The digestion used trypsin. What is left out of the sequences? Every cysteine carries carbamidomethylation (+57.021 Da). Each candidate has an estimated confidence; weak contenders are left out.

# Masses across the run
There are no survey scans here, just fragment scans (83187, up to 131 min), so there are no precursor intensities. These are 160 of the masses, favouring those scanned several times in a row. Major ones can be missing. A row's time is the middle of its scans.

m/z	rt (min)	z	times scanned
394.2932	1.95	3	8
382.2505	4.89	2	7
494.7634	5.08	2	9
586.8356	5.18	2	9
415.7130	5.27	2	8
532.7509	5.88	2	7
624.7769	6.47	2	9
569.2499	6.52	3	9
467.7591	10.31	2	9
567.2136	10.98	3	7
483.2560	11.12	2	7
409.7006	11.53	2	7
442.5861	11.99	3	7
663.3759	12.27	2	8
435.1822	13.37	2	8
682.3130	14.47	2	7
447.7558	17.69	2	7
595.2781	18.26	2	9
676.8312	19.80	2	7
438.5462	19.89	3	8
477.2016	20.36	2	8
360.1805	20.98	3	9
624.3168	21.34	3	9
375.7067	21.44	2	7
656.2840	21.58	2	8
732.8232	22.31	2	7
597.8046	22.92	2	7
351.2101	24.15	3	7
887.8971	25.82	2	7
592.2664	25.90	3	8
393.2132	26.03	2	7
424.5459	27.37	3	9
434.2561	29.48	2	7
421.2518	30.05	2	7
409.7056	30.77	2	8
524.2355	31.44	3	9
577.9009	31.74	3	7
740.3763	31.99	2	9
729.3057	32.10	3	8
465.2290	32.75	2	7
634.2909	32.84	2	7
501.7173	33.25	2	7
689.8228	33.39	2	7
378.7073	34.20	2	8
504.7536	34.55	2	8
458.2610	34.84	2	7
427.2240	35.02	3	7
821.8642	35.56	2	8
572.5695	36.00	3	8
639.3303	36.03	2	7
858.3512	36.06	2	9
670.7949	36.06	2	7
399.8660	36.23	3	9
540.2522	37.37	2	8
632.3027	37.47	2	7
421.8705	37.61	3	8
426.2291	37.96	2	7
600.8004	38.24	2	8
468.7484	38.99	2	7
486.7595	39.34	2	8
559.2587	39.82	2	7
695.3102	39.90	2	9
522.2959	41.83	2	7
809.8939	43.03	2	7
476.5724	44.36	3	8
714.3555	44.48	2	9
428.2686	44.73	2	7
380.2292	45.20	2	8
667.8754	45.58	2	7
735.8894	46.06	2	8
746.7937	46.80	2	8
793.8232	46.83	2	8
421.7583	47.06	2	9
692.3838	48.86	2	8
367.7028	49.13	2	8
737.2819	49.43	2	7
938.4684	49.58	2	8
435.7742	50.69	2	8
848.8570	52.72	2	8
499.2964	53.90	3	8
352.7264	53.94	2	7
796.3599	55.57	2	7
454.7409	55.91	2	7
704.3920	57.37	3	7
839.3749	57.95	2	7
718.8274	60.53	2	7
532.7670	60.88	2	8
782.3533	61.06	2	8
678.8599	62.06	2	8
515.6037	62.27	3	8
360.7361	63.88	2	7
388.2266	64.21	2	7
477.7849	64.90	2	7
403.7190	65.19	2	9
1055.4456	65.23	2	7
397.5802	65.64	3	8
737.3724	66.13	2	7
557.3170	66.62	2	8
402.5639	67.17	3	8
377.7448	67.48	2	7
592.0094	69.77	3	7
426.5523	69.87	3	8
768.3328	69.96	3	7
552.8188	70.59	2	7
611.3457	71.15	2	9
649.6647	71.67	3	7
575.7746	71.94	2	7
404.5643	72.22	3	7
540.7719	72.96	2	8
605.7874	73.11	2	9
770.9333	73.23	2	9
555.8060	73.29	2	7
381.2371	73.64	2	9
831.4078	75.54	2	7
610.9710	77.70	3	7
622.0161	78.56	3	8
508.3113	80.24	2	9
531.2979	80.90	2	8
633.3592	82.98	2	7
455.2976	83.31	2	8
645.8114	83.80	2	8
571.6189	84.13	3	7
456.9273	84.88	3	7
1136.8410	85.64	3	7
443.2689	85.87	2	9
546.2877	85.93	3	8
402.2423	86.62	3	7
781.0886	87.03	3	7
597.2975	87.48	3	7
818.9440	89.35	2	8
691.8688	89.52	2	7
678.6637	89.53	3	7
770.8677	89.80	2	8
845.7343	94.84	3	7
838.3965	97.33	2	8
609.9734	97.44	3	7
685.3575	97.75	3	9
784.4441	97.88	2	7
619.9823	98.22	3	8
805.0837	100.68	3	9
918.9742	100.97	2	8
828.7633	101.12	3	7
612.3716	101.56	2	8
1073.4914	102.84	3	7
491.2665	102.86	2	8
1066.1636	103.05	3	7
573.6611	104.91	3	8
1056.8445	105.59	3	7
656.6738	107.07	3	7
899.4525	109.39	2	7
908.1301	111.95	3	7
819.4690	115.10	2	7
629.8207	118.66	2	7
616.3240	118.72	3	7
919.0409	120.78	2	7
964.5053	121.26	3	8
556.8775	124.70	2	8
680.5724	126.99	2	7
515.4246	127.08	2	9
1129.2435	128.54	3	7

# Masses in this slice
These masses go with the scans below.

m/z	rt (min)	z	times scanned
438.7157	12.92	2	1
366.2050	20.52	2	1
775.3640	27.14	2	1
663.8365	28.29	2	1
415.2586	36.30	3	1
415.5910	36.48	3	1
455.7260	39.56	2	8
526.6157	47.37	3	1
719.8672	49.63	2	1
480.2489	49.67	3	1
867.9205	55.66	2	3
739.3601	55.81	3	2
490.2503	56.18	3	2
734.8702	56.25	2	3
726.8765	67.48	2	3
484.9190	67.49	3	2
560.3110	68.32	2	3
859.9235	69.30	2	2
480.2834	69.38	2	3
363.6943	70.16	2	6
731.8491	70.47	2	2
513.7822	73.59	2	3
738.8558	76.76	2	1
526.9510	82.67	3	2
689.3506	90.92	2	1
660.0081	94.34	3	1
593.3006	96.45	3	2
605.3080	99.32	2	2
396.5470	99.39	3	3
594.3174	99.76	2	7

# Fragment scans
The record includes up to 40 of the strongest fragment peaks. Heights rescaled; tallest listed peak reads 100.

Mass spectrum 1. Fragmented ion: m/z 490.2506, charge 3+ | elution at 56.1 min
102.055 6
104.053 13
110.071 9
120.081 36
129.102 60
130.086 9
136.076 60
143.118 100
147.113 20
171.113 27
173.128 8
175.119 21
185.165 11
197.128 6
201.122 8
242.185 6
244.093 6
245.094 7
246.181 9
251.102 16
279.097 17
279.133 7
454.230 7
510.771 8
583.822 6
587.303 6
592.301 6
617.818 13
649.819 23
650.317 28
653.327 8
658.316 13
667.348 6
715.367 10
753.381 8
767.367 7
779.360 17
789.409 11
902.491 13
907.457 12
Peptide: AE[Methyl]AYLKEAGM[Oxidation]EVK (very likely, 85%)
Annotation:
102.055 6 imm. E
104.053 13 imm. M
110.071 9 ?
120.081 36 ?
129.102 60 y1-H2O
130.086 9 y1-NH3
136.076 60 imm. Y
143.118 100 ?
147.113 20 y1
171.113 27 ?
173.128 8 ?
175.119 21 ?
185.165 11 ?
197.128 6 ?
201.122 8 ?
242.185 6 ?
244.093 6 ?
245.094 7 ?
246.181 9 y2
251.102 16 ?
279.097 17 ?
279.133 7 ?
454.230 7 y8++
510.771 8 y9++
583.822 6 ?
587.303 6 ?
592.301 6 y10++
617.818 13 ?
649.819 23 ?
650.317 28 y6
653.327 8 ?
658.316 13 ?
667.348 6 ?
715.367 10 ?
753.381 8 ?
767.367 7 ?
779.360 17 y7
789.409 11 ?
902.491 13 ?
907.457 12 y8

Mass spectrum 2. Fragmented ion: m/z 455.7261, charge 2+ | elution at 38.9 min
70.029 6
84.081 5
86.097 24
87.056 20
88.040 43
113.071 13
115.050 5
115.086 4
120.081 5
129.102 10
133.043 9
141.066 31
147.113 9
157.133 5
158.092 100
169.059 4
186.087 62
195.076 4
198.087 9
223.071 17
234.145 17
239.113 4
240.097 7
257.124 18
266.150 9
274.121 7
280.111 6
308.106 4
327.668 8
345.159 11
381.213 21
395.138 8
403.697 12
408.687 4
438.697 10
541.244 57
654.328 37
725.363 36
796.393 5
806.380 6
Peptide: NAAICFSK (near certain, 99%)
Annotation:
70.029 6 ?
84.081 5 imm. K-NH3
86.097 24 imm. L/I
87.056 20 a1
88.040 43 ?
113.071 13 ?
115.050 5 ?
115.086 4 ?
120.081 5 imm. F
129.102 10 y1-H2O
133.043 9 imm. C(cam)
141.066 31 ?
147.113 9 y1
157.133 5 ?
158.092 100 a2
169.059 4 b2-NH3
186.087 62 b2
195.076 4 ?
198.087 9 ?
223.071 17 ?
234.145 17 y2
239.113 4 b3-H2O
240.097 7 b3-NH3
257.124 18 b3
266.150 9 ?
274.121 7 int(IC)
280.111 6 int(CF-CO)
308.106 4 int(CF)
327.668 8 y5++
345.159 11 int(AIC)
381.213 21 y3
395.138 8 int(CFS)
403.697 12 ?
408.687 4 ?
438.697 10 ?
541.244 57 y4
654.328 37 y5
725.363 36 y6
796.393 5 ?
806.380 6 ?

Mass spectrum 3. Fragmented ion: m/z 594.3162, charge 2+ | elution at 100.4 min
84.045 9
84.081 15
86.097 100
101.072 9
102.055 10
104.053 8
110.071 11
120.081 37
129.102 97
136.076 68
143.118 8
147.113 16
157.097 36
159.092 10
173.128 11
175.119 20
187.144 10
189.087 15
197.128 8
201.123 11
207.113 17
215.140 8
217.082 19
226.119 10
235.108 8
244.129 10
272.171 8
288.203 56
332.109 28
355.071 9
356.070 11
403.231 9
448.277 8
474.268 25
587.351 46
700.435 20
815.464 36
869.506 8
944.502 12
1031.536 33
Peptide: GVSEDILADLR (near certain, 99%)
Annotation:
84.045 9 imm. E-H2O
84.081 15 ?
86.097 100 imm. L/I
101.072 9 ?
102.055 10 imm. E
104.053 8 ?
110.071 11 ?
120.081 37 ?
129.102 97 a2
136.076 68 ?
143.118 8 ?
147.113 16 ?
157.097 36 b2
159.092 10 ?
173.128 11 ?
175.119 20 y1
187.144 10 ?
189.087 15 int(SE-CO)
197.128 8 ?
201.123 11 ?
207.113 17 ?
215.140 8 ?
217.082 19 int(SE)
226.119 10 b3-H2O
235.108 8 ?
244.129 10 b3
272.171 8 ?
288.203 56 y2
332.109 28 int(SED)
355.071 9 ?
356.070 11 ?
403.231 9 y3
448.277 8 ?
474.268 25 y4
587.351 46 y5
700.435 20 y6
815.464 36 y7
869.506 8 ?
944.502 12 y8
1031.536 33 y9

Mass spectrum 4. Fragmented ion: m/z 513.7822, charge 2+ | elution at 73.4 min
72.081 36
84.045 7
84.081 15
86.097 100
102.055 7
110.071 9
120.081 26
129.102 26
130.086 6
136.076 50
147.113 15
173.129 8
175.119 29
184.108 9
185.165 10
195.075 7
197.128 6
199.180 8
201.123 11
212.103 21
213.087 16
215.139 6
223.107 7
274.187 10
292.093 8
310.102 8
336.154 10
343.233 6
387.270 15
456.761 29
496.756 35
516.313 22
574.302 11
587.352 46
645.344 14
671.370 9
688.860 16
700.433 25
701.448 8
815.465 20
Peptide: NPDIAELVR (near certain, 99%)
Annotation:
72.081 36 imm. V
84.045 7 imm. E-H2O
84.081 15 ?
86.097 100 imm. L/I
102.055 7 imm. E
110.071 9 ?
120.081 26 ?
129.102 26 ?
130.086 6 ?
136.076 50 ?
147.113 15 ?
173.129 8 ?
175.119 29 y1
184.108 9 a2
185.165 10 ?
195.075 7 b2-NH3
197.128 6 ?
199.180 8 ?
201.123 11 ?
212.103 21 b2
213.087 16 int(PD)
215.139 6 ?
223.107 7 ?
274.187 10 y2
292.093 8 ?
310.102 8 b3-NH3
336.154 10 ?
343.233 6 ?
387.270 15 y3
456.761 29 y8++
496.756 35 ?
516.313 22 y4
574.302 11 ?
587.352 46 y5
645.344 14 ?
671.370 9 ?
688.860 16 ?
700.433 25 y6
701.448 8 ?
815.465 20 y7

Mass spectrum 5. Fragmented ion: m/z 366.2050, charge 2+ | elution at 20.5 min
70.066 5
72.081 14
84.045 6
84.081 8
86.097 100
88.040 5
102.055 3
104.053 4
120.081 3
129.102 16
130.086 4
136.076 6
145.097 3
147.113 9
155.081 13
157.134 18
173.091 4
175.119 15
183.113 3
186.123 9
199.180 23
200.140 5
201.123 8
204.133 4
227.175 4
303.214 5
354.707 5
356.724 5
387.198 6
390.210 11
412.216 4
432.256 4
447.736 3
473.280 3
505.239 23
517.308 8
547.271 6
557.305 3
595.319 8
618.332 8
Peptide: ILDTGGR (very likely, 90%)
Annotation:
70.066 5 ?
72.081 14 ?
84.045 6 ?
84.081 8 ?
86.097 100 imm. L/I
88.040 5 imm. D
102.055 3 ?
104.053 4 ?
120.081 3 ?
129.102 16 ?
130.086 4 ?
136.076 6 ?
145.097 3 ?
147.113 9 ?
155.081 13 ?
157.134 18 ?
173.091 4 ?
175.119 15 y1
183.113 3 ?
186.123 9 ?
199.180 23 a2
200.140 5 ?
201.123 8 ?
204.133 4 ?
227.175 4 b2
303.214 5 ?
354.707 5 ?
356.724 5 ?
387.198 6 ?
390.210 11 y4
412.216 4 ?
432.256 4 ?
447.736 3 ?
473.280 3 ?
505.239 23 y5
517.308 8 ?
547.271 6 ?
557.305 3 ?
595.319 8 ?
618.332 8 y6

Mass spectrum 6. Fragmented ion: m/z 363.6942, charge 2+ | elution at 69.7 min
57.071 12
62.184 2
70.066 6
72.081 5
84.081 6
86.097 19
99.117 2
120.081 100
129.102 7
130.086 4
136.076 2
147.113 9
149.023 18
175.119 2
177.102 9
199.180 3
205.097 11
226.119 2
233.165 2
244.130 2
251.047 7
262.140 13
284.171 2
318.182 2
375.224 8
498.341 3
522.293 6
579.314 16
Peptide: no peptide assigned

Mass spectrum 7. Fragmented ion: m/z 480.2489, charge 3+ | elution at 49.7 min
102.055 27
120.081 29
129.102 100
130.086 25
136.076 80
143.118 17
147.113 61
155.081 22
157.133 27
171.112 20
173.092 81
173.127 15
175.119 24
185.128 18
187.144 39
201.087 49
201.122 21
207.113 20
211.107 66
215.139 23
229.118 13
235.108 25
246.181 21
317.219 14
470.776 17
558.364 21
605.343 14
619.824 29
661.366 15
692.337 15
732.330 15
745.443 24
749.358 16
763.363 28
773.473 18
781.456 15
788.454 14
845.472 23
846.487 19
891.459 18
Peptide: AEAYLKEAGMEVK (very likely, 90%)
Annotation:
102.055 27 imm. E
120.081 29 ?
129.102 100 y1-H2O
130.086 25 y1-NH3
136.076 80 imm. Y
143.118 17 ?
147.113 61 y1
155.081 22 ?
157.133 27 ?
171.112 20 ?
173.092 81 a2
173.127 15 ?
175.119 24 ?
185.128 18 ?
187.144 39 ?
201.087 49 b2
201.122 21 ?
207.113 20 ?
211.107 66 ?
215.139 23 ?
229.118 13 ?
235.108 25 ?
246.181 21 y2
317.219 14 ?
470.776 17 ?
558.364 21 ?
605.343 14 ?
619.824 29 y11++
661.366 15 ?
692.337 15 ?
732.330 15 ?
745.443 24 ?
749.358 16 ?
763.363 28 y7
773.473 18 ?
781.456 15 ?
788.454 14 ?
845.472 23 ?
846.487 19 ?
891.459 18 y8

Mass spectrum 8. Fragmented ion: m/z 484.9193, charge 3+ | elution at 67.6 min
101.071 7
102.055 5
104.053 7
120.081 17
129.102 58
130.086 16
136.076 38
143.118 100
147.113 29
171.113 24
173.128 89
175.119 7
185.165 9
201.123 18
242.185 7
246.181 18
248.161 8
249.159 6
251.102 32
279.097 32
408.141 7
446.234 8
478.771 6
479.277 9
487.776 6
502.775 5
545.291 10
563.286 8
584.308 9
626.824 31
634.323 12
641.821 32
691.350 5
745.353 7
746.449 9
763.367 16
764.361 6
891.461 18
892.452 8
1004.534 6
Against scan 7, this peptide measures about 14.01 Da heavier. Recurring here: that scan's y1, y2, y7 and y8.
Peptide: AE[Methyl]AYLKEAGMEVK (likely, 80%)
Annotation:
101.071 7 ?
102.055 5 imm. E
104.053 7 imm. M
120.081 17 ?
129.102 58 y1-H2O
130.086 16 y1-NH3
136.076 38 imm. Y
143.118 100 ?
147.113 29 y1
171.113 24 ?
173.128 89 ?
175.119 7 ?
185.165 9 ?
201.123 18 ?
242.185 7 ?
246.181 18 y2
248.161 8 ?
249.159 6 ?
251.102 32 ?
279.097 32 ?
408.141 7 ?
446.234 8 y8++
478.771 6 ?
479.277 9 ?
487.776 6 ?
502.775 5 y9++
545.291 10 ?
563.286 8 y5
584.308 9 y10++
626.824 31 ?
634.323 12 y6
641.821 32 ?
691.350 5 y12++
745.353 7 y7-H2O
746.449 9 ?
763.367 16 y7
764.361 6 ?
891.461 18 y8
892.452 8 ?
1004.534 6 ?

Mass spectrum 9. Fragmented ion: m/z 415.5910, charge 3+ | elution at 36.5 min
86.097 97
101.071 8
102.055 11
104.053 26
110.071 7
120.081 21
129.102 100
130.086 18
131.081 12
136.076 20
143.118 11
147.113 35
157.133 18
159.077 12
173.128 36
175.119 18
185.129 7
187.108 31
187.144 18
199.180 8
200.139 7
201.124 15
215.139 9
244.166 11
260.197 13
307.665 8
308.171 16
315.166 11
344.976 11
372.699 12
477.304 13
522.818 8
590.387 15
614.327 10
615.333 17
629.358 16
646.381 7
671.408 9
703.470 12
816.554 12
Peptide: AKLTVKDVELK via the M+1 peak (toss-up, 50%)
Annotation:
86.097 97 imm. L/I
101.071 8 ?
102.055 11 imm. E
104.053 26 ?
110.071 7 ?
120.081 21 ?
129.102 100 y1-H2O
130.086 18 y1-NH3
131.081 12 ?
136.076 20 ?
143.118 11 ?
147.113 35 y1
157.133 18 ?
159.077 12 ?
173.128 36 ?
175.119 18 ?
185.129 7 ?
187.108 31 ?
187.144 18 ?
199.180 8 ?
200.139 7 b2
201.124 15 ?
215.139 9 ?
244.166 11 ?
260.197 13 y2
307.665 8 ?
308.171 16 ?
315.166 11 ?
344.976 11 ?
372.699 12 ?
477.304 13 ?
522.818 8 y9++
590.387 15 ?
614.327 10 ?
615.333 17 ?
629.358 16 ?
646.381 7 ?
671.408 9 ?
703.470 12 ?
816.554 12 ?

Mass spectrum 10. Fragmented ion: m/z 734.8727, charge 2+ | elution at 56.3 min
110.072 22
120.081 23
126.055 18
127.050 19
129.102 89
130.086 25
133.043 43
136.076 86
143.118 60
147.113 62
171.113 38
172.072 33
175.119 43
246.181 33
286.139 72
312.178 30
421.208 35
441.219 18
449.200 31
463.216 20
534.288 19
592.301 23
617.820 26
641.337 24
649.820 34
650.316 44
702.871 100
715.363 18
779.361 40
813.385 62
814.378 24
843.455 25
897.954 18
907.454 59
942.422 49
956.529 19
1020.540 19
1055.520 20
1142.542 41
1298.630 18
The same neutral mass as scan 1, in a different charge state and at about the same time. The peaks in common include that scan's y1, y2, y6, y7, y8 and y10++.
Peptide: AE[Methyl]AYLKEAGM[Oxidation]EVK (very likely, 85%)
Annotation:
110.072 22 ?
120.081 23 ?
126.055 18 ?
127.050 19 ?
129.102 89 y1-H2O
130.086 25 y1-NH3
133.043 43 ?
136.076 86 imm. Y
143.118 60 ?
147.113 62 y1
171.113 38 ?
172.072 33 ?
175.119 43 ?
246.181 33 y2
286.139 72 b3
312.178 30 ?
421.208 35 a4
441.219 18 ?
449.200 31 b4
463.216 20 ?
534.288 19 int(YLKE)
592.301 23 y10++
617.820 26 ?
641.337 24 ?
649.820 34 ?
650.316 44 y6
702.871 100 prec-CH4SO++
715.363 18 y7-CH4SO
779.361 40 y7
813.385 62 ?
814.378 24 ?
843.455 25 y8-CH4SO
897.954 18 ?
907.454 59 y8
942.422 49 ?
956.529 19 ?
1020.540 19 y9
1055.520 20 ?
1142.542 41 ?
1298.630 18 ?

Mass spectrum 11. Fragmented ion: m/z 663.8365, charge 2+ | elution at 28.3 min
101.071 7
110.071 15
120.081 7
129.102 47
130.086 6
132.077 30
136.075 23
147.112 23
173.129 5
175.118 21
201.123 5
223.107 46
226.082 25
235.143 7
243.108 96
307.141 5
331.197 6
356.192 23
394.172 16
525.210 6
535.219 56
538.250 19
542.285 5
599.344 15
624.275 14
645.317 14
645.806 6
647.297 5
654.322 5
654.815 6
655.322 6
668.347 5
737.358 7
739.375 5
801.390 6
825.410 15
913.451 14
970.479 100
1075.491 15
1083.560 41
Peptide: NQIGSSAMAYKR via the M+1 peak (very likely, 85%)
Annotation:
101.071 7 imm. Q
110.071 15 ?
120.081 7 ?
129.102 47 ?
130.086 6 ?
132.077 30 ?
136.075 23 imm. Y
147.112 23 ?
173.129 5 ?
175.118 21 y1
201.123 5 ?
223.107 46 ?
226.082 25 b2-NH3
235.143 7 ?
243.108 96 b2
307.141 5 ?
331.197 6 ?
356.192 23 b3
394.172 16 ?
525.210 6 ?
535.219 56 ?
538.250 19 ?
542.285 5 y10++
599.344 15 ?
624.275 14 ?
645.317 14 ?
645.806 6 ?
647.297 5 ?
654.322 5 prec-H2O++
654.815 6 prec-NH3++
655.322 6 prec-NH3++ M+1
668.347 5 y5
737.358 7 ?
739.375 5 ?
801.390 6 ?
825.410 15 ?
913.451 14 y8
970.479 100 y9
1075.491 15 ?
1083.560 41 y10

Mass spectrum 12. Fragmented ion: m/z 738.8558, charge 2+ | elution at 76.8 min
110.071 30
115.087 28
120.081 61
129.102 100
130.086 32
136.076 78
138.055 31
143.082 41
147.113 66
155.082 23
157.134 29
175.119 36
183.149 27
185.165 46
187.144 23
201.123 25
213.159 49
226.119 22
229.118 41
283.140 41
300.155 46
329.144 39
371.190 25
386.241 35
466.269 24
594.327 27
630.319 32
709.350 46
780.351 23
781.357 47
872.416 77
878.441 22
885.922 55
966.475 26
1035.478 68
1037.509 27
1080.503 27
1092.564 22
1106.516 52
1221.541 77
Peptide: AAIDAYYE[Methyl]QYGAK (likely, 80%)
Annotation:
110.071 30 ?
115.087 28 a2
120.081 61 ?
129.102 100 y1-H2O
130.086 32 y1-NH3
136.076 78 imm. Y
138.055 31 ?
143.082 41 b2
147.113 66 y1
155.082 23 ?
157.134 29 ?
175.119 36 ?
183.149 27 ?
185.165 46 ?
187.144 23 ?
201.123 25 y2-NH3
213.159 49 ?
226.119 22 ?
229.118 41 ?
283.140 41 ?
300.155 46 int(AID)
329.144 39 ?
371.190 25 b4
386.241 35 ?
466.269 24 ?
594.327 27 ?
630.319 32 ?
709.350 46 y6
780.351 23 ?
781.357 47 ?
872.416 77 y7
878.441 22 ?
885.922 55 ?
966.475 26 ?
1035.478 68 y8
1037.509 27 ?
1080.503 27 ?
1092.564 22 ?
1106.516 52 y9
1221.541 77 y10

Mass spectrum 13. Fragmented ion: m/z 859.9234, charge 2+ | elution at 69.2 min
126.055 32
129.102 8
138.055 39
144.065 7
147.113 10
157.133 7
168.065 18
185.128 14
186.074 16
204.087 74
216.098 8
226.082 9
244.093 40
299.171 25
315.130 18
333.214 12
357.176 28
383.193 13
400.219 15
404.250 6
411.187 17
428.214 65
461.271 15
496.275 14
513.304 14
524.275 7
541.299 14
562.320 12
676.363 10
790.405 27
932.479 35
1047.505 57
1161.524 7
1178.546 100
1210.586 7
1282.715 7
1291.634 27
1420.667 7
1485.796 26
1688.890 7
Peptide: LANEIMDAANNTGASVK (near certain, 99%)
Annotation:
126.055 32 ?
129.102 8 y1-H2O
138.055 39 ?
144.065 7 ?
147.113 10 y1
157.133 7 a2
168.065 18 ?
185.128 14 b2
186.074 16 ?
204.087 74 ?
216.098 8 int(NT)
226.082 9 int(NE-H2O)
244.093 40 int(NE)
299.171 25 b3
315.130 18 int(ANE)
333.214 12 y3
357.176 28 int(NEI)
383.193 13 ?
400.219 15 a4
404.250 6 y4
411.187 17 b4-NH3
428.214 65 b4
461.271 15 y5
496.275 14 ?
513.304 14 a5
524.275 7 b5-NH3
541.299 14 b5
562.320 12 y6
676.363 10 y7
790.405 27 y8
932.479 35 y10
1047.505 57 y11
1161.524 7 y12-NH3
1178.546 100 y12
1210.586 7 ?
1282.715 7 ?
1291.634 27 y13
1420.667 7 y14
1485.796 26 ?
1688.890 7 ?

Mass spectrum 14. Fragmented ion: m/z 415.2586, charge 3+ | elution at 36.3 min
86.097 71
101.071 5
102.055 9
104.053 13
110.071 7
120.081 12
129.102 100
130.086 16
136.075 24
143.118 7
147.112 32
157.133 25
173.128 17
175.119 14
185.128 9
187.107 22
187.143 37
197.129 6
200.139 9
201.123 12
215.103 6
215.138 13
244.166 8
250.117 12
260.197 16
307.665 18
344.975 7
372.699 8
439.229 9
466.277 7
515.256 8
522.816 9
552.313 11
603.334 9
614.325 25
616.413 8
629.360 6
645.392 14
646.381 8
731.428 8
Peptide: AKLTVKDVELK (near certain, 99%)
Annotation:
86.097 71 imm. L/I
101.071 5 ?
102.055 9 imm. E
104.053 13 ?
110.071 7 ?
120.081 12 ?
129.102 100 y1-H2O
130.086 16 y1-NH3
136.075 24 ?
143.118 7 ?
147.112 32 y1
157.133 25 ?
173.128 17 ?
175.119 14 ?
185.128 9 ?
187.107 22 ?
187.143 37 ?
197.129 6 ?
200.139 9 b2
201.123 12 ?
215.103 6 ?
215.138 13 ?
244.166 8 ?
250.117 12 ?
260.197 16 y2
307.665 18 ?
344.975 7 ?
372.699 8 ?
439.229 9 ?
466.277 7 y8++
515.256 8 ?
522.816 9 y9++
552.313 11 ?
603.334 9 y5
614.325 25 ?
616.413 8 ?
629.360 6 ?
645.392 14 ?
646.381 8 ?
731.428 8 y6

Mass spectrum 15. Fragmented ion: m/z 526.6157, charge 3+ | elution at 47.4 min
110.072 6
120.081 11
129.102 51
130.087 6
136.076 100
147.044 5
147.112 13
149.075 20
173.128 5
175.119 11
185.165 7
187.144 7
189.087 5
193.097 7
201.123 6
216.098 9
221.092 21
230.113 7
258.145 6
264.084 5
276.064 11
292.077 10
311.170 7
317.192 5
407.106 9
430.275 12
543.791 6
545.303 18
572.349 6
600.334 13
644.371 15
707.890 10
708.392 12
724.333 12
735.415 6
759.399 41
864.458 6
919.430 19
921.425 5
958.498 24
Peptide: YGATVKPFNPEVQK (near certain, 99%)
Annotation:
110.072 6 ?
120.081 11 imm. F
129.102 51 y1-H2O
130.087 6 y1-NH3
136.076 100 imm. Y
147.044 5 ?
147.112 13 y1
149.075 20 ?
173.128 5 int(TV-CO)
175.119 11 ?
185.165 7 ?
187.144 7 ?
189.087 5 ?
193.097 7 a2
201.123 6 int(TV)
216.098 9 ?
221.092 21 b2
230.113 7 int(GAT)
258.145 6 y2-NH3
264.084 5 ?
276.064 11 ?
292.077 10 ?
311.170 7 ?
317.192 5 ?
407.106 9 ?
430.275 12 ?
543.791 6 ?
545.303 18 ?
572.349 6 ?
600.334 13 y5
644.371 15 ?
707.890 10 y13++
708.392 12 y13++ M+1
724.333 12 ?
735.415 6 ?
759.399 41 ?
864.458 6 b8
919.430 19 ?
921.425 5 ?
958.498 24 y8

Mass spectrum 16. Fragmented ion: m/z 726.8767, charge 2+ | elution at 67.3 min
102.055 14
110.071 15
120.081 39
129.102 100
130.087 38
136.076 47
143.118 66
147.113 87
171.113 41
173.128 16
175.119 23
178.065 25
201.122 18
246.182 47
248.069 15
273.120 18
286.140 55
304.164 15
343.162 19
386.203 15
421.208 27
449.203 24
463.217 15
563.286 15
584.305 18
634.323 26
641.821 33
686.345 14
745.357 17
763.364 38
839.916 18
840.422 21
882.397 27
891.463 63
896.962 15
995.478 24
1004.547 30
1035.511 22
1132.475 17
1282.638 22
Against scan 7, the neutral mass is about 14.01 Da heavier. The peaks in common include that scan's y1, y2, y7 and y8.
Peptide: AE[Methyl]AYLKEAGMEVK (very likely, 85%)
Annotation:
102.055 14 imm. E
110.071 15 ?
120.081 39 ?
129.102 100 y1-H2O
130.087 38 y1-NH3
136.076 47 imm. Y
143.118 66 ?
147.113 87 y1
171.113 41 ?
173.128 16 ?
175.119 23 ?
178.065 25 ?
201.122 18 ?
246.182 47 y2
248.069 15 ?
273.120 18 ?
286.140 55 b3
304.164 15 ?
343.162 19 ?
386.203 15 int(KEAG)
421.208 27 a4
449.203 24 b4
463.217 15 ?
563.286 15 y5
584.305 18 y10++
634.323 26 y6
641.821 33 ?
686.345 14 ?
745.357 17 y7-H2O
763.364 38 y7
839.916 18 ?
840.422 21 ?
882.397 27 ?
891.463 63 y8
896.962 15 ?
995.478 24 ?
1004.547 30 y9
1035.511 22 ?
1132.475 17 ?
1282.638 22 ?

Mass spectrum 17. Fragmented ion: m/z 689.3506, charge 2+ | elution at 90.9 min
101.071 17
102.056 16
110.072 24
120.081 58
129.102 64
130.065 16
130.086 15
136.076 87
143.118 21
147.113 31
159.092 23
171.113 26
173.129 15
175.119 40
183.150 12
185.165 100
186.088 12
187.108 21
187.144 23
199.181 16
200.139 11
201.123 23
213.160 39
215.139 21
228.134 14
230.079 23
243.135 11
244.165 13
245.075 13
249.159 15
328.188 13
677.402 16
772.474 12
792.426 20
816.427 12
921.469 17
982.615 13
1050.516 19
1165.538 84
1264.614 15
Peptide: IVDEEDIEFIR (near certain, 99%)
Annotation:
101.071 17 ?
102.056 16 imm. E
110.072 24 ?
120.081 58 imm. F
129.102 64 ?
130.065 16 ?
130.086 15 ?
136.076 87 ?
143.118 21 ?
147.113 31 ?
159.092 23 ?
171.113 26 ?
173.129 15 ?
175.119 40 y1
183.150 12 ?
185.165 100 a2
186.088 12 ?
187.108 21 ?
187.144 23 ?
199.181 16 ?
200.139 11 ?
201.123 23 ?
213.160 39 b2
215.139 21 int(IE-CO)
228.134 14 ?
230.079 23 ?
243.135 11 int(IE)
244.165 13 ?
245.075 13 int(DE)
249.159 15 ?
328.188 13 b3
677.402 16 y5
772.474 12 ?
792.426 20 y6
816.427 12 ?
921.469 17 y7
982.615 13 ?
1050.516 19 y8
1165.538 84 y9
1264.614 15 y10

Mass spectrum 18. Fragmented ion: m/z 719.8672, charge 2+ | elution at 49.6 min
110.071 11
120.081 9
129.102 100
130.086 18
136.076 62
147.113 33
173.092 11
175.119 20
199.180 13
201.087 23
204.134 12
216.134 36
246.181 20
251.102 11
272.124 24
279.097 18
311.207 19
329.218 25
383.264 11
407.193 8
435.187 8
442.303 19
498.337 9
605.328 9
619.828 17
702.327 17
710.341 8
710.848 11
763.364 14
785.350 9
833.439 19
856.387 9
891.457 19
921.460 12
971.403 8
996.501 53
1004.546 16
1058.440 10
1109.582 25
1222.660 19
The same neutral mass as scan 7, at another charge and at about the same time. Shared peaks include that scan's b2, y1, y2, y7, y8 and y11++.
Peptide: AEAYLKEAGMEVK (near certain, 99%)
Annotation:
110.071 11 ?
120.081 9 ?
129.102 100 y1-H2O
130.086 18 y1-NH3
136.076 62 imm. Y
147.113 33 y1
173.092 11 a2
175.119 20 ?
199.180 13 ?
201.087 23 b2
204.134 12 ?
216.134 36 ?
246.181 20 y2
251.102 11 ?
272.124 24 b3
279.097 18 ?
311.207 19 ?
329.218 25 ?
383.264 11 ?
407.193 8 a4
435.187 8 b4
442.303 19 ?
498.337 9 ?
605.328 9 ?
619.828 17 y11++
702.327 17 ?
710.341 8 ?
710.848 11 ?
763.364 14 y7
785.350 9 ?
833.439 19 ?
856.387 9 ?
891.457 19 y8
921.460 12 ?
971.403 8 ?
996.501 53 ?
1004.546 16 y9
1058.440 10 ?
1109.582 25 ?
1222.660 19 ?

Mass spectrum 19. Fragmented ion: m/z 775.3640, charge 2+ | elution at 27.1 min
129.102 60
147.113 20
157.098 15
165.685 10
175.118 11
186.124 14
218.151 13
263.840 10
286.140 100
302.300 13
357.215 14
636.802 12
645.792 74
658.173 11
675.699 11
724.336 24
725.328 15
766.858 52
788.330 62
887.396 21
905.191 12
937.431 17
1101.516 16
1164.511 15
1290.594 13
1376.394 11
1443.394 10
Peptide: VGEVYNVGGHNEM[Oxidation]K via the M+1 peak (very likely, 95%)
Annotation:
129.102 60 a2
147.113 20 y1
157.098 15 b2
165.685 10 ?
175.118 11 ?
186.124 14 ?
218.151 13 ?
263.840 10 ?
286.140 100 b3
302.300 13 ?
357.215 14 ?
636.802 12 ?
645.792 74 ?
658.173 11 ?
675.699 11 ?
724.336 24 y7-CH4SO
725.328 15 y13++
766.858 52 ?
788.330 62 y7
887.396 21 y8
905.191 12 ?
937.431 17 ?
1101.516 16 ?
1164.511 15 y10
1290.594 13 ?
1376.394 11 ?
1443.394 10 ?

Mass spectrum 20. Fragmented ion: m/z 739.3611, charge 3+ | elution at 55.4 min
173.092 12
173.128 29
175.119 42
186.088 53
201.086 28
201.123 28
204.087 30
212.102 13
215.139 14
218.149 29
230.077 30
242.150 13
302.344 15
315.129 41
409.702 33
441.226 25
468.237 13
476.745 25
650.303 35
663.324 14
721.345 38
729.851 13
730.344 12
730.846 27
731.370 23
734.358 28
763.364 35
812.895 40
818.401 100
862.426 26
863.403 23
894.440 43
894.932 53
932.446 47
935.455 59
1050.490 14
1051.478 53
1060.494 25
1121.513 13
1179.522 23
Peptide: AENLYVAECFANKGPTM[Oxidation]KR via the M+1 peak (likely, 80%); AENLYVAECFANKGP[Oxidation]TMKR via the M+1 peak (long shot, 10%)
Annotation for the leading candidate:
173.092 12 a2
173.128 29 ?
175.119 42 y1
186.088 53 ?
201.086 28 b2
201.123 28 ?
204.087 30 ?
212.102 13 ?
215.139 14 ?
218.149 29 ?
230.077 30 ?
242.150 13 ?
302.344 15 ?
315.129 41 b3
409.702 33 ?
441.226 25 ?
468.237 13 ?
476.745 25 ?
650.303 35 ?
663.324 14 y11++
721.345 38 ?
729.851 13 ?
730.344 12 ?
730.846 27 ?
731.370 23 y13-CH4SO++
734.358 28 ?
763.364 35 y13++
812.895 40 y14++
818.401 100 ?
862.426 26 ?
863.403 23 ?
894.440 43 ?
894.932 53 ?
932.446 47 ?
935.455 59 ?
1050.490 14 ?
1051.478 53 ?
1060.494 25 ?
1121.513 13 ?
1179.522 23 ?

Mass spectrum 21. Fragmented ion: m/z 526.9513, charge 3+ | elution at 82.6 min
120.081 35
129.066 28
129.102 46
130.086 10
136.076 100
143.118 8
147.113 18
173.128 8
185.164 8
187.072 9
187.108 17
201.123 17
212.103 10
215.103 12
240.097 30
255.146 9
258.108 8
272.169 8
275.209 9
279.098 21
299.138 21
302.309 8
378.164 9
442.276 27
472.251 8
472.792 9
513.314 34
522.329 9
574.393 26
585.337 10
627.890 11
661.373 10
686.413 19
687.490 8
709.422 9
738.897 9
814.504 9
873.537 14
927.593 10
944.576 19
Peptide: EQYDVADAISIVKK (near certain, 99%)
Annotation:
120.081 35 ?
129.066 28 ?
129.102 46 y1-H2O
130.086 10 y1-NH3
136.076 100 imm. Y
143.118 8 ?
147.113 18 y1
173.128 8 int(IS-CO)
185.164 8 ?
187.072 9 int(AD)
187.108 17 int(DV-CO)
201.123 17 int(IS)
212.103 10 ?
215.103 12 int(DV)
240.097 30 b2-H2O
255.146 9 ?
258.108 8 b2
272.169 8 ?
275.209 9 y2
279.098 21 int(YD)
299.138 21 ?
302.309 8 ?
378.164 9 int(YDV)
442.276 27 ?
472.251 8 ?
472.792 9 y9++
513.314 34 y10-H2O++
522.329 9 y10++
574.393 26 y5
585.337 10 ?
627.890 11 ?
661.373 10 y12++
686.413 19 ?
687.490 8 ?
709.422 9 ?
738.897 9 ?
814.504 9 ?
873.537 14 y8
927.593 10 ?
944.576 19 y9

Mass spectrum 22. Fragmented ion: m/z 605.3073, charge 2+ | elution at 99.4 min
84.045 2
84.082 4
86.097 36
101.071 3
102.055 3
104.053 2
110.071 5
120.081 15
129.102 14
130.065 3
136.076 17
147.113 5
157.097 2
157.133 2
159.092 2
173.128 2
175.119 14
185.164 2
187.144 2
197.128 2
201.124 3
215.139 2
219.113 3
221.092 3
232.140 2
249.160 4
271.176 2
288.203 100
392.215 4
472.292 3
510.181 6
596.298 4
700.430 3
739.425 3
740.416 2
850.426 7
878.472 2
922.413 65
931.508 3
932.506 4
Peptide: no confident match

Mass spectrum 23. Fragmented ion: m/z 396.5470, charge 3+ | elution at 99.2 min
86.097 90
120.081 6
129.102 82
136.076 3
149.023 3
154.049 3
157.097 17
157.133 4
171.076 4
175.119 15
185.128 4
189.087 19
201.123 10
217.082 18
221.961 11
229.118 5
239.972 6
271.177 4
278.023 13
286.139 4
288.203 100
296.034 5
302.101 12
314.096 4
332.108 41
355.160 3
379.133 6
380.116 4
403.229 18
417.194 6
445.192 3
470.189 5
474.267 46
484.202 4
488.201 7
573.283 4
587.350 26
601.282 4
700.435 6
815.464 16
Same neutral mass as scan 3, in a different charge state. Recurring here: scan 3's b2, y1, y2, y3, y4, y5, y6 and y7.
Peptide: GVSEDILADLR (near certain, 99%)
Annotation:
86.097 90 imm. L/I
120.081 6 ?
129.102 82 a2
136.076 3 ?
149.023 3 ?
154.049 3 ?
157.097 17 b2
157.133 4 int(LA-CO)
171.076 4 ?
175.119 15 y1
185.128 4 int(LA)
189.087 19 int(SE-CO)
201.123 10 int(DI-CO)
217.082 18 int(SE)
221.961 11 ?
229.118 5 int(DI)
239.972 6 ?
271.177 4 y2-NH3
278.023 13 ?
286.139 4 ?
288.203 100 y2
296.034 5 ?
302.101 12 ?
314.096 4 int(SED-H2O)
332.108 41 int(SED)
355.160 3 b4-H2O
379.133 6 ?
380.116 4 ?
403.229 18 y3
417.194 6 ?
445.192 3 int(SEDI)
470.189 5 b5-H2O
474.267 46 y4
484.202 4 ?
488.201 7 b5
573.283 4 a6
587.350 26 y5
601.282 4 b6
700.435 6 y6
815.464 16 y7

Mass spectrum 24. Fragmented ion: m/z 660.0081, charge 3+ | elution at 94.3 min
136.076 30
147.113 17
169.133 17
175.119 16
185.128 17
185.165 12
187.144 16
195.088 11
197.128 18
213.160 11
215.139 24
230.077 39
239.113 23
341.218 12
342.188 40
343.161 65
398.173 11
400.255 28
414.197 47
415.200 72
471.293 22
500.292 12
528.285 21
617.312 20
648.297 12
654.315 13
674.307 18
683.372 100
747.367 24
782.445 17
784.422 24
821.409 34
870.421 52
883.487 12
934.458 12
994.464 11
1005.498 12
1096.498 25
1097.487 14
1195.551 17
Peptide: ELFDRGEFVVSAEVGPPK via the M+2 peak (toss-up, 60%)
Annotation:
136.076 30 ?
147.113 17 y1
169.133 17 ?
175.119 16 ?
185.128 17 ?
185.165 12 ?
187.144 16 ?
195.088 11 ?
197.128 18 ?
213.160 11 ?
215.139 24 a2
230.077 39 ?
239.113 23 ?
341.218 12 y3
342.188 40 ?
343.161 65 ?
398.173 11 ?
400.255 28 ?
414.197 47 ?
415.200 72 b7-H2O++
471.293 22 ?
500.292 12 ?
528.285 21 ?
617.312 20 ?
648.297 12 ?
654.315 13 ?
674.307 18 ?
683.372 100 ?
747.367 24 ?
782.445 17 ?
784.422 24 y8
821.409 34 ?
870.421 52 ?
883.487 12 y9
934.458 12 ?
994.464 11 b8
1005.498 12 ?
1096.498 25 ?
1097.487 14 ?
1195.551 17 ?

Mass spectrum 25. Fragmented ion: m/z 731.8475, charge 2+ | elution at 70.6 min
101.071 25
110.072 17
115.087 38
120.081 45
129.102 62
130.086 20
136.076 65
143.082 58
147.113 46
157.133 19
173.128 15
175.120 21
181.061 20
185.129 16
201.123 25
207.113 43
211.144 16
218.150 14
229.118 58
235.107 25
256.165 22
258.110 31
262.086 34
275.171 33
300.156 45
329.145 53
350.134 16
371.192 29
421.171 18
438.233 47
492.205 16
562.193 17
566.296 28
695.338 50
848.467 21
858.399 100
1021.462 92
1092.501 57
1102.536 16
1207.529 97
Peptide: AAIDAYYEQYGAK (near certain, 99%)
Annotation:
101.071 25 imm. Q
110.072 17 ?
115.087 38 a2
120.081 45 ?
129.102 62 y1-H2O
130.086 20 y1-NH3
136.076 65 imm. Y
143.082 58 b2
147.113 46 y1
157.133 19 int(AI-CO)
173.128 15 ?
175.120 21 ?
181.061 20 ?
185.129 16 int(AI)
201.123 25 y2-NH3
207.113 43 int(AY-CO)
211.144 16 ?
218.150 14 y2
229.118 58 int(ID)
235.107 25 int(AY)
256.165 22 b3
258.110 31 int(EQ)
262.086 34 ?
275.171 33 y3
300.156 45 int(AID)
329.145 53 ?
350.134 16 int(DAY)
371.192 29 b4
421.171 18 int(YEQ)
438.233 47 y4
492.205 16 ?
562.193 17 ?
566.296 28 y5
695.338 50 y6
848.467 21 ?
858.399 100 y7
1021.462 92 y8
1092.501 57 y9
1102.536 16 ?
1207.529 97 y10

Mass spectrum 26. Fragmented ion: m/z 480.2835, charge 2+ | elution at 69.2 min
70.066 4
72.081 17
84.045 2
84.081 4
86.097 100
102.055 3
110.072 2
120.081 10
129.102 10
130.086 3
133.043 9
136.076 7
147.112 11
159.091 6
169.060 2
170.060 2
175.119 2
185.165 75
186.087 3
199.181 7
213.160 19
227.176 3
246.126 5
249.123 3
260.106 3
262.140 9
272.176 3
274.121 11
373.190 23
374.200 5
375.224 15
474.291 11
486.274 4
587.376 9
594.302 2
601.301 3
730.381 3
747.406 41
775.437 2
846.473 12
Peptide: IVCLVLDK (near certain, 99%)
Annotation:
70.066 4 ?
72.081 17 imm. V
84.045 2 ?
84.081 4 imm. K-NH3
86.097 100 imm. L/I
102.055 3 ?
110.072 2 ?
120.081 10 ?
129.102 10 y1-H2O
130.086 3 y1-NH3
133.043 9 imm. C(cam)
136.076 7 ?
147.112 11 y1
159.091 6 ?
169.060 2 ?
170.060 2 ?
175.119 2 ?
185.165 75 a2
186.087 3 ?
199.181 7 ?
213.160 19 b2
227.176 3 ?
246.126 5 int(CL-CO)
249.123 3 ?
260.106 3 int(VC)
262.140 9 y2
272.176 3 ?
274.121 11 int(CL)
373.190 23 b3
374.200 5 ?
375.224 15 y3
474.291 11 y4
486.274 4 b4
587.376 9 y5
594.302 2 ?
601.301 3 ?
730.381 3 y6-NH3
747.406 41 y6
775.437 2 ?
846.473 12 y7

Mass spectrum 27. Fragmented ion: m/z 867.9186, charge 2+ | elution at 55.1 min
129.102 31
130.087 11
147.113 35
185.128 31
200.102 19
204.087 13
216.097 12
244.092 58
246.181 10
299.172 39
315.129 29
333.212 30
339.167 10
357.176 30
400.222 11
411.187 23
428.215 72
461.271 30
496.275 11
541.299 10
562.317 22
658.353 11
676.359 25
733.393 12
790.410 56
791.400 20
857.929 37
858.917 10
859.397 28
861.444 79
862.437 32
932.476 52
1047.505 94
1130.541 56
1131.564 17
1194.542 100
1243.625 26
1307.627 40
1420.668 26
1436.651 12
Against scan 13, this peptide measures about 15.99 Da heavier. Recurring here: scan 13's y1, y3, y5, y6, y7, y8, y10 and y11. Moved by the same mass: that scan's y12 to 1194.54, y13 to 1307.63, y14 to 1436.65.
Peptide: LANEIM[Oxidation]DAANNTGASVK (near certain, 99%)
Annotation:
129.102 31 y1-H2O
130.087 11 y1-NH3
147.113 35 y1
185.128 31 b2
200.102 19 ?
204.087 13 ?
216.097 12 int(NT)
244.092 58 int(NE)
246.181 10 y2
299.172 39 b3
315.129 29 int(ANE)
333.212 30 y3
339.167 10 int(NEI-H2O)
357.176 30 int(NEI)
400.222 11 a4
411.187 23 b4-NH3
428.215 72 b4
461.271 30 y5
496.275 11 ?
541.299 10 b5
562.317 22 y6
658.353 11 y7-H2O
676.359 25 y7
733.393 12 ?
790.410 56 y8
791.400 20 ?
857.929 37 ?
858.917 10 prec-H2O++
859.397 28 prec-NH3++
861.444 79 y9
862.437 32 ?
932.476 52 y10
1047.505 94 y11
1130.541 56 y12-CH4SO
1131.564 17 ?
1194.542 100 y12
1243.625 26 y13-CH4SO
1307.627 40 y13
1420.668 26 ?
1436.651 12 y14

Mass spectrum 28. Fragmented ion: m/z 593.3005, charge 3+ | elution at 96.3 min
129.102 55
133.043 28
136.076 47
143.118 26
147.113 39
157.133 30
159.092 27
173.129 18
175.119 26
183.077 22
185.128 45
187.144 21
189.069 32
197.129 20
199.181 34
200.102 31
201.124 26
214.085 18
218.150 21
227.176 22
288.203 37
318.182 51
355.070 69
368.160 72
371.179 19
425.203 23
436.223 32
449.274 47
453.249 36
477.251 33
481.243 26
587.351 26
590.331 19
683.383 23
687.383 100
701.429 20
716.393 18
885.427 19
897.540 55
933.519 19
Peptide: QLEALGFGNCPICVAK via the M+1 peak (very likely, 90%)
Annotation:
129.102 55 y1-H2O
133.043 28 imm. C(cam)
136.076 47 ?
143.118 26 ?
147.113 39 y1
157.133 30 ?
159.092 27 ?
173.129 18 ?
175.119 26 ?
183.077 22 ?
185.128 45 ?
187.144 21 ?
189.069 32 ?
197.129 20 ?
199.181 34 ?
200.102 31 ?
201.124 26 y2-NH3
214.085 18 ?
218.150 21 y2
227.176 22 ?
288.203 37 ?
318.182 51 int(LGF)
355.070 69 ?
368.160 72 ?
371.179 19 ?
425.203 23 b4-NH3
436.223 32 ?
449.274 47 ?
453.249 36 ?
477.251 33 y4
481.243 26 y8++
587.351 26 ?
590.331 19 y5
683.383 23 ?
687.383 100 y6
701.429 20 ?
716.393 18 ?
885.427 19 ?
897.540 55 ?
933.519 19 ?

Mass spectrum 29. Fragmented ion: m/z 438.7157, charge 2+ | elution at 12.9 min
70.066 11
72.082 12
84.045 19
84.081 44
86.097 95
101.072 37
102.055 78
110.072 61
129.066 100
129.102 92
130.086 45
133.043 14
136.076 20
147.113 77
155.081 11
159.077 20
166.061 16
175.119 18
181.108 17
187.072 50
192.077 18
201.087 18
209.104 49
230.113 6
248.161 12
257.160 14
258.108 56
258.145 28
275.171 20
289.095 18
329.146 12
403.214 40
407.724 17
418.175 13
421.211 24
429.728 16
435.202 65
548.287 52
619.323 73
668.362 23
Peptide: AGEALCQK (near certain, 99%)
Annotation:
70.066 11 ?
72.082 12 ?
84.045 19 imm. E-H2O
84.081 44 imm. K-NH3
86.097 95 imm. L/I
101.072 37 a2
102.055 78 imm. E
110.072 61 ?
129.066 100 b2
129.102 92 y1-H2O
130.086 45 y1-NH3
133.043 14 imm. C(cam)
136.076 20 ?
147.113 77 y1
155.081 11 ?
159.077 20 int(GE-CO)
166.061 16 ?
175.119 18 ?
181.108 17 ?
187.072 50 int(GE)
192.077 18 ?
201.087 18 int(EA)
209.104 49 ?
230.113 6 a3
248.161 12 ?
257.160 14 y2-H2O
258.108 56 b3
258.145 28 y2-NH3
275.171 20 y2
289.095 18 int(CQ)
329.146 12 b4
403.214 40 ?
407.724 17 ?
418.175 13 y3-NH3
421.211 24 ?
429.728 16 ?
435.202 65 y3
548.287 52 y4
619.323 73 y5
668.362 23 ?

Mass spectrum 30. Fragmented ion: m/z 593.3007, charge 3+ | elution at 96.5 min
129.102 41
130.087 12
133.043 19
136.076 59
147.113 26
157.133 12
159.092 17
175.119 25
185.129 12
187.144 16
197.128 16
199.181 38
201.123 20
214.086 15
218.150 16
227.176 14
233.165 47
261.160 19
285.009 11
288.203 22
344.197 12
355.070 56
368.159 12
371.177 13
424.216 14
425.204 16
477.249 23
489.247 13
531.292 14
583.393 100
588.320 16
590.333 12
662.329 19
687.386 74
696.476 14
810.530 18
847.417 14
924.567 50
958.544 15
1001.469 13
Peptide: QLEALGFGNCPICVAK via the M+1 peak (very likely, 90%)
Annotation:
129.102 41 y1-H2O
130.087 12 y1-NH3
133.043 19 imm. C(cam)
136.076 59 ?
147.113 26 y1
157.133 12 ?
159.092 17 ?
175.119 25 ?
185.129 12 ?
187.144 16 ?
197.128 16 ?
199.181 38 ?
201.123 20 y2-NH3
214.086 15 ?
218.150 16 y2
227.176 14 ?
233.165 47 ?
261.160 19 ?
285.009 11 ?
288.203 22 ?
344.197 12 y6++
355.070 56 ?
368.159 12 ?
371.177 13 int(CPI)
424.216 14 y7++
425.204 16 b4-NH3
477.249 23 y4
489.247 13 ?
531.292 14 ?
583.393 100 ?
588.320 16 ?
590.333 12 y5
662.329 19 ?
687.386 74 y6
696.476 14 ?
810.530 18 ?
847.417 14 y7
924.567 50 ?
958.544 15 ?
1001.469 13 ?

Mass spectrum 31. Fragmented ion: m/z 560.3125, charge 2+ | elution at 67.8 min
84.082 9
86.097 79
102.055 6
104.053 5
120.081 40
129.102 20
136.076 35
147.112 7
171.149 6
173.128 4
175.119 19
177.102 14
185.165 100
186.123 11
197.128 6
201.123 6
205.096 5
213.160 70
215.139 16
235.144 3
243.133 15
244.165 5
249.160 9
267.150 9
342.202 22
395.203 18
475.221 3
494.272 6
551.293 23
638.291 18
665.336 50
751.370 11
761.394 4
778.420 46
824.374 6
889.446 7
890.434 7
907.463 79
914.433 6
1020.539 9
Peptide: VLEINGVGYR (near certain, 99%)
Annotation:
84.082 9 ?
86.097 79 imm. L/I
102.055 6 imm. E
104.053 5 ?
120.081 40 ?
129.102 20 ?
136.076 35 imm. Y
147.112 7 ?
171.149 6 ?
173.128 4 ?
175.119 19 y1
177.102 14 ?
185.165 100 a2
186.123 11 ?
197.128 6 ?
201.123 6 ?
205.096 5 ?
213.160 70 b2
215.139 16 int(LE-CO)
235.144 3 ?
243.133 15 int(LE)
244.165 5 ?
249.160 9 ?
267.150 9 ?
342.202 22 b3
395.203 18 y3
475.221 3 ?
494.272 6 y4
551.293 23 y5
638.291 18 ?
665.336 50 y6
751.370 11 ?
761.394 4 y7-NH3
778.420 46 y7
824.374 6 ?
889.446 7 y8-H2O
890.434 7 y8-NH3
907.463 79 y8
914.433 6 ?
1020.539 9 y9

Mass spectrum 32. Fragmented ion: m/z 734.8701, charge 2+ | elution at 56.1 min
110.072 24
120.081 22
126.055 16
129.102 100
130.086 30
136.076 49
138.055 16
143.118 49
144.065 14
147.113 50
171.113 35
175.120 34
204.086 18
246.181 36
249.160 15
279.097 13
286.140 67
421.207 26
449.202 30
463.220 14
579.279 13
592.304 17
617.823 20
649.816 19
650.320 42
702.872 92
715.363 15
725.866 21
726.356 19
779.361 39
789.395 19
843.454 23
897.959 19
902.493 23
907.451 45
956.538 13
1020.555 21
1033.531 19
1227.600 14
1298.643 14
Same neutral mass as scan 1, in a different charge state and at about the same time. Recurring here: scan 1's y1, y2, y6, y7, y8 and y10++.
Peptide: AE[Methyl]AYLKEAGM[Oxidation]EVK (very likely, 85%)
Annotation:
110.072 24 ?
120.081 22 ?
126.055 16 ?
129.102 100 y1-H2O
130.086 30 y1-NH3
136.076 49 imm. Y
138.055 16 ?
143.118 49 ?
144.065 14 ?
147.113 50 y1
171.113 35 ?
175.120 34 ?
204.086 18 ?
246.181 36 y2
249.160 15 ?
279.097 13 ?
286.140 67 b3
421.207 26 a4
449.202 30 b4
463.220 14 ?
579.279 13 y5
592.304 17 y10++
617.823 20 ?
649.816 19 ?
650.320 42 y6
702.872 92 prec-CH4SO++
715.363 15 y7-CH4SO
725.866 21 prec-H2O++
726.356 19 prec-NH3++
779.361 39 y7
789.395 19 ?
843.454 23 y8-CH4SO
897.959 19 ?
902.493 23 ?
907.451 45 y8
956.538 13 y9-CH4SO
1020.555 21 ?
1033.531 19 ?
1227.600 14 ?
1298.643 14 ?

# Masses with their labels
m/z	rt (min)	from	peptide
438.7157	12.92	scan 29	AGEALCQK
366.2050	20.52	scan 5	ILDTGGR
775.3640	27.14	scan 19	VGEVYNVGGHNEM[Oxidation]K via the M+1 peak
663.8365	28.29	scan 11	NQIGSSAMAYKR via the M+1 peak
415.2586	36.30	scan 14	AKLTVKDVELK
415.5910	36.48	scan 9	AKLTVKDVELK via the M+1 peak (uncertain)
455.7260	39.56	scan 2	NAAICFSK
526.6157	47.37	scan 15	YGATVKPFNPEVQK
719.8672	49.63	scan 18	AEAYLKEAGMEVK
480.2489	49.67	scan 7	AEAYLKEAGMEVK
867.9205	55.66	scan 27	LANEIM[Oxidation]DAANNTGASVK
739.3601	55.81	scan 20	AENLYVAECFANKGPTM[Oxidation]KR via the M+1 peak (site uncertain)
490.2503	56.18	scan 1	AE[Methyl]AYLKEAGM[Oxidation]EVK
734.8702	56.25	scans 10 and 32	AE[Methyl]AYLKEAGM[Oxidation]EVK
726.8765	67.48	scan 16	AE[Methyl]AYLKEAGMEVK
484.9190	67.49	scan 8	AE[Methyl]AYLKEAGMEVK (uncertain)
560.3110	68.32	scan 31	VLEINGVGYR
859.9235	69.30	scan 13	LANEIMDAANNTGASVK
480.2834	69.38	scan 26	IVCLVLDK
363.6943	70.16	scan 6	unassigned
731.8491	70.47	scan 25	AAIDAYYEQYGAK
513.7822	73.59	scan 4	NPDIAELVR
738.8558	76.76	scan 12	AAIDAYYE[Methyl]QYGAK (uncertain)
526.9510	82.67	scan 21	EQYDVADAISIVKK
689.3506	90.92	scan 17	IVDEEDIEFIR
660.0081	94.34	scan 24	ELFDRGEFVVSAEVGPPK via the M+2 peak (uncertain)
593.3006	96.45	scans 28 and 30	QLEALGFGNCPICVAK via the M+1 peak
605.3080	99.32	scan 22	unassigned
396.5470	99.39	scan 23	GVSEDILADLR
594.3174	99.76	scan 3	GVSEDILADLR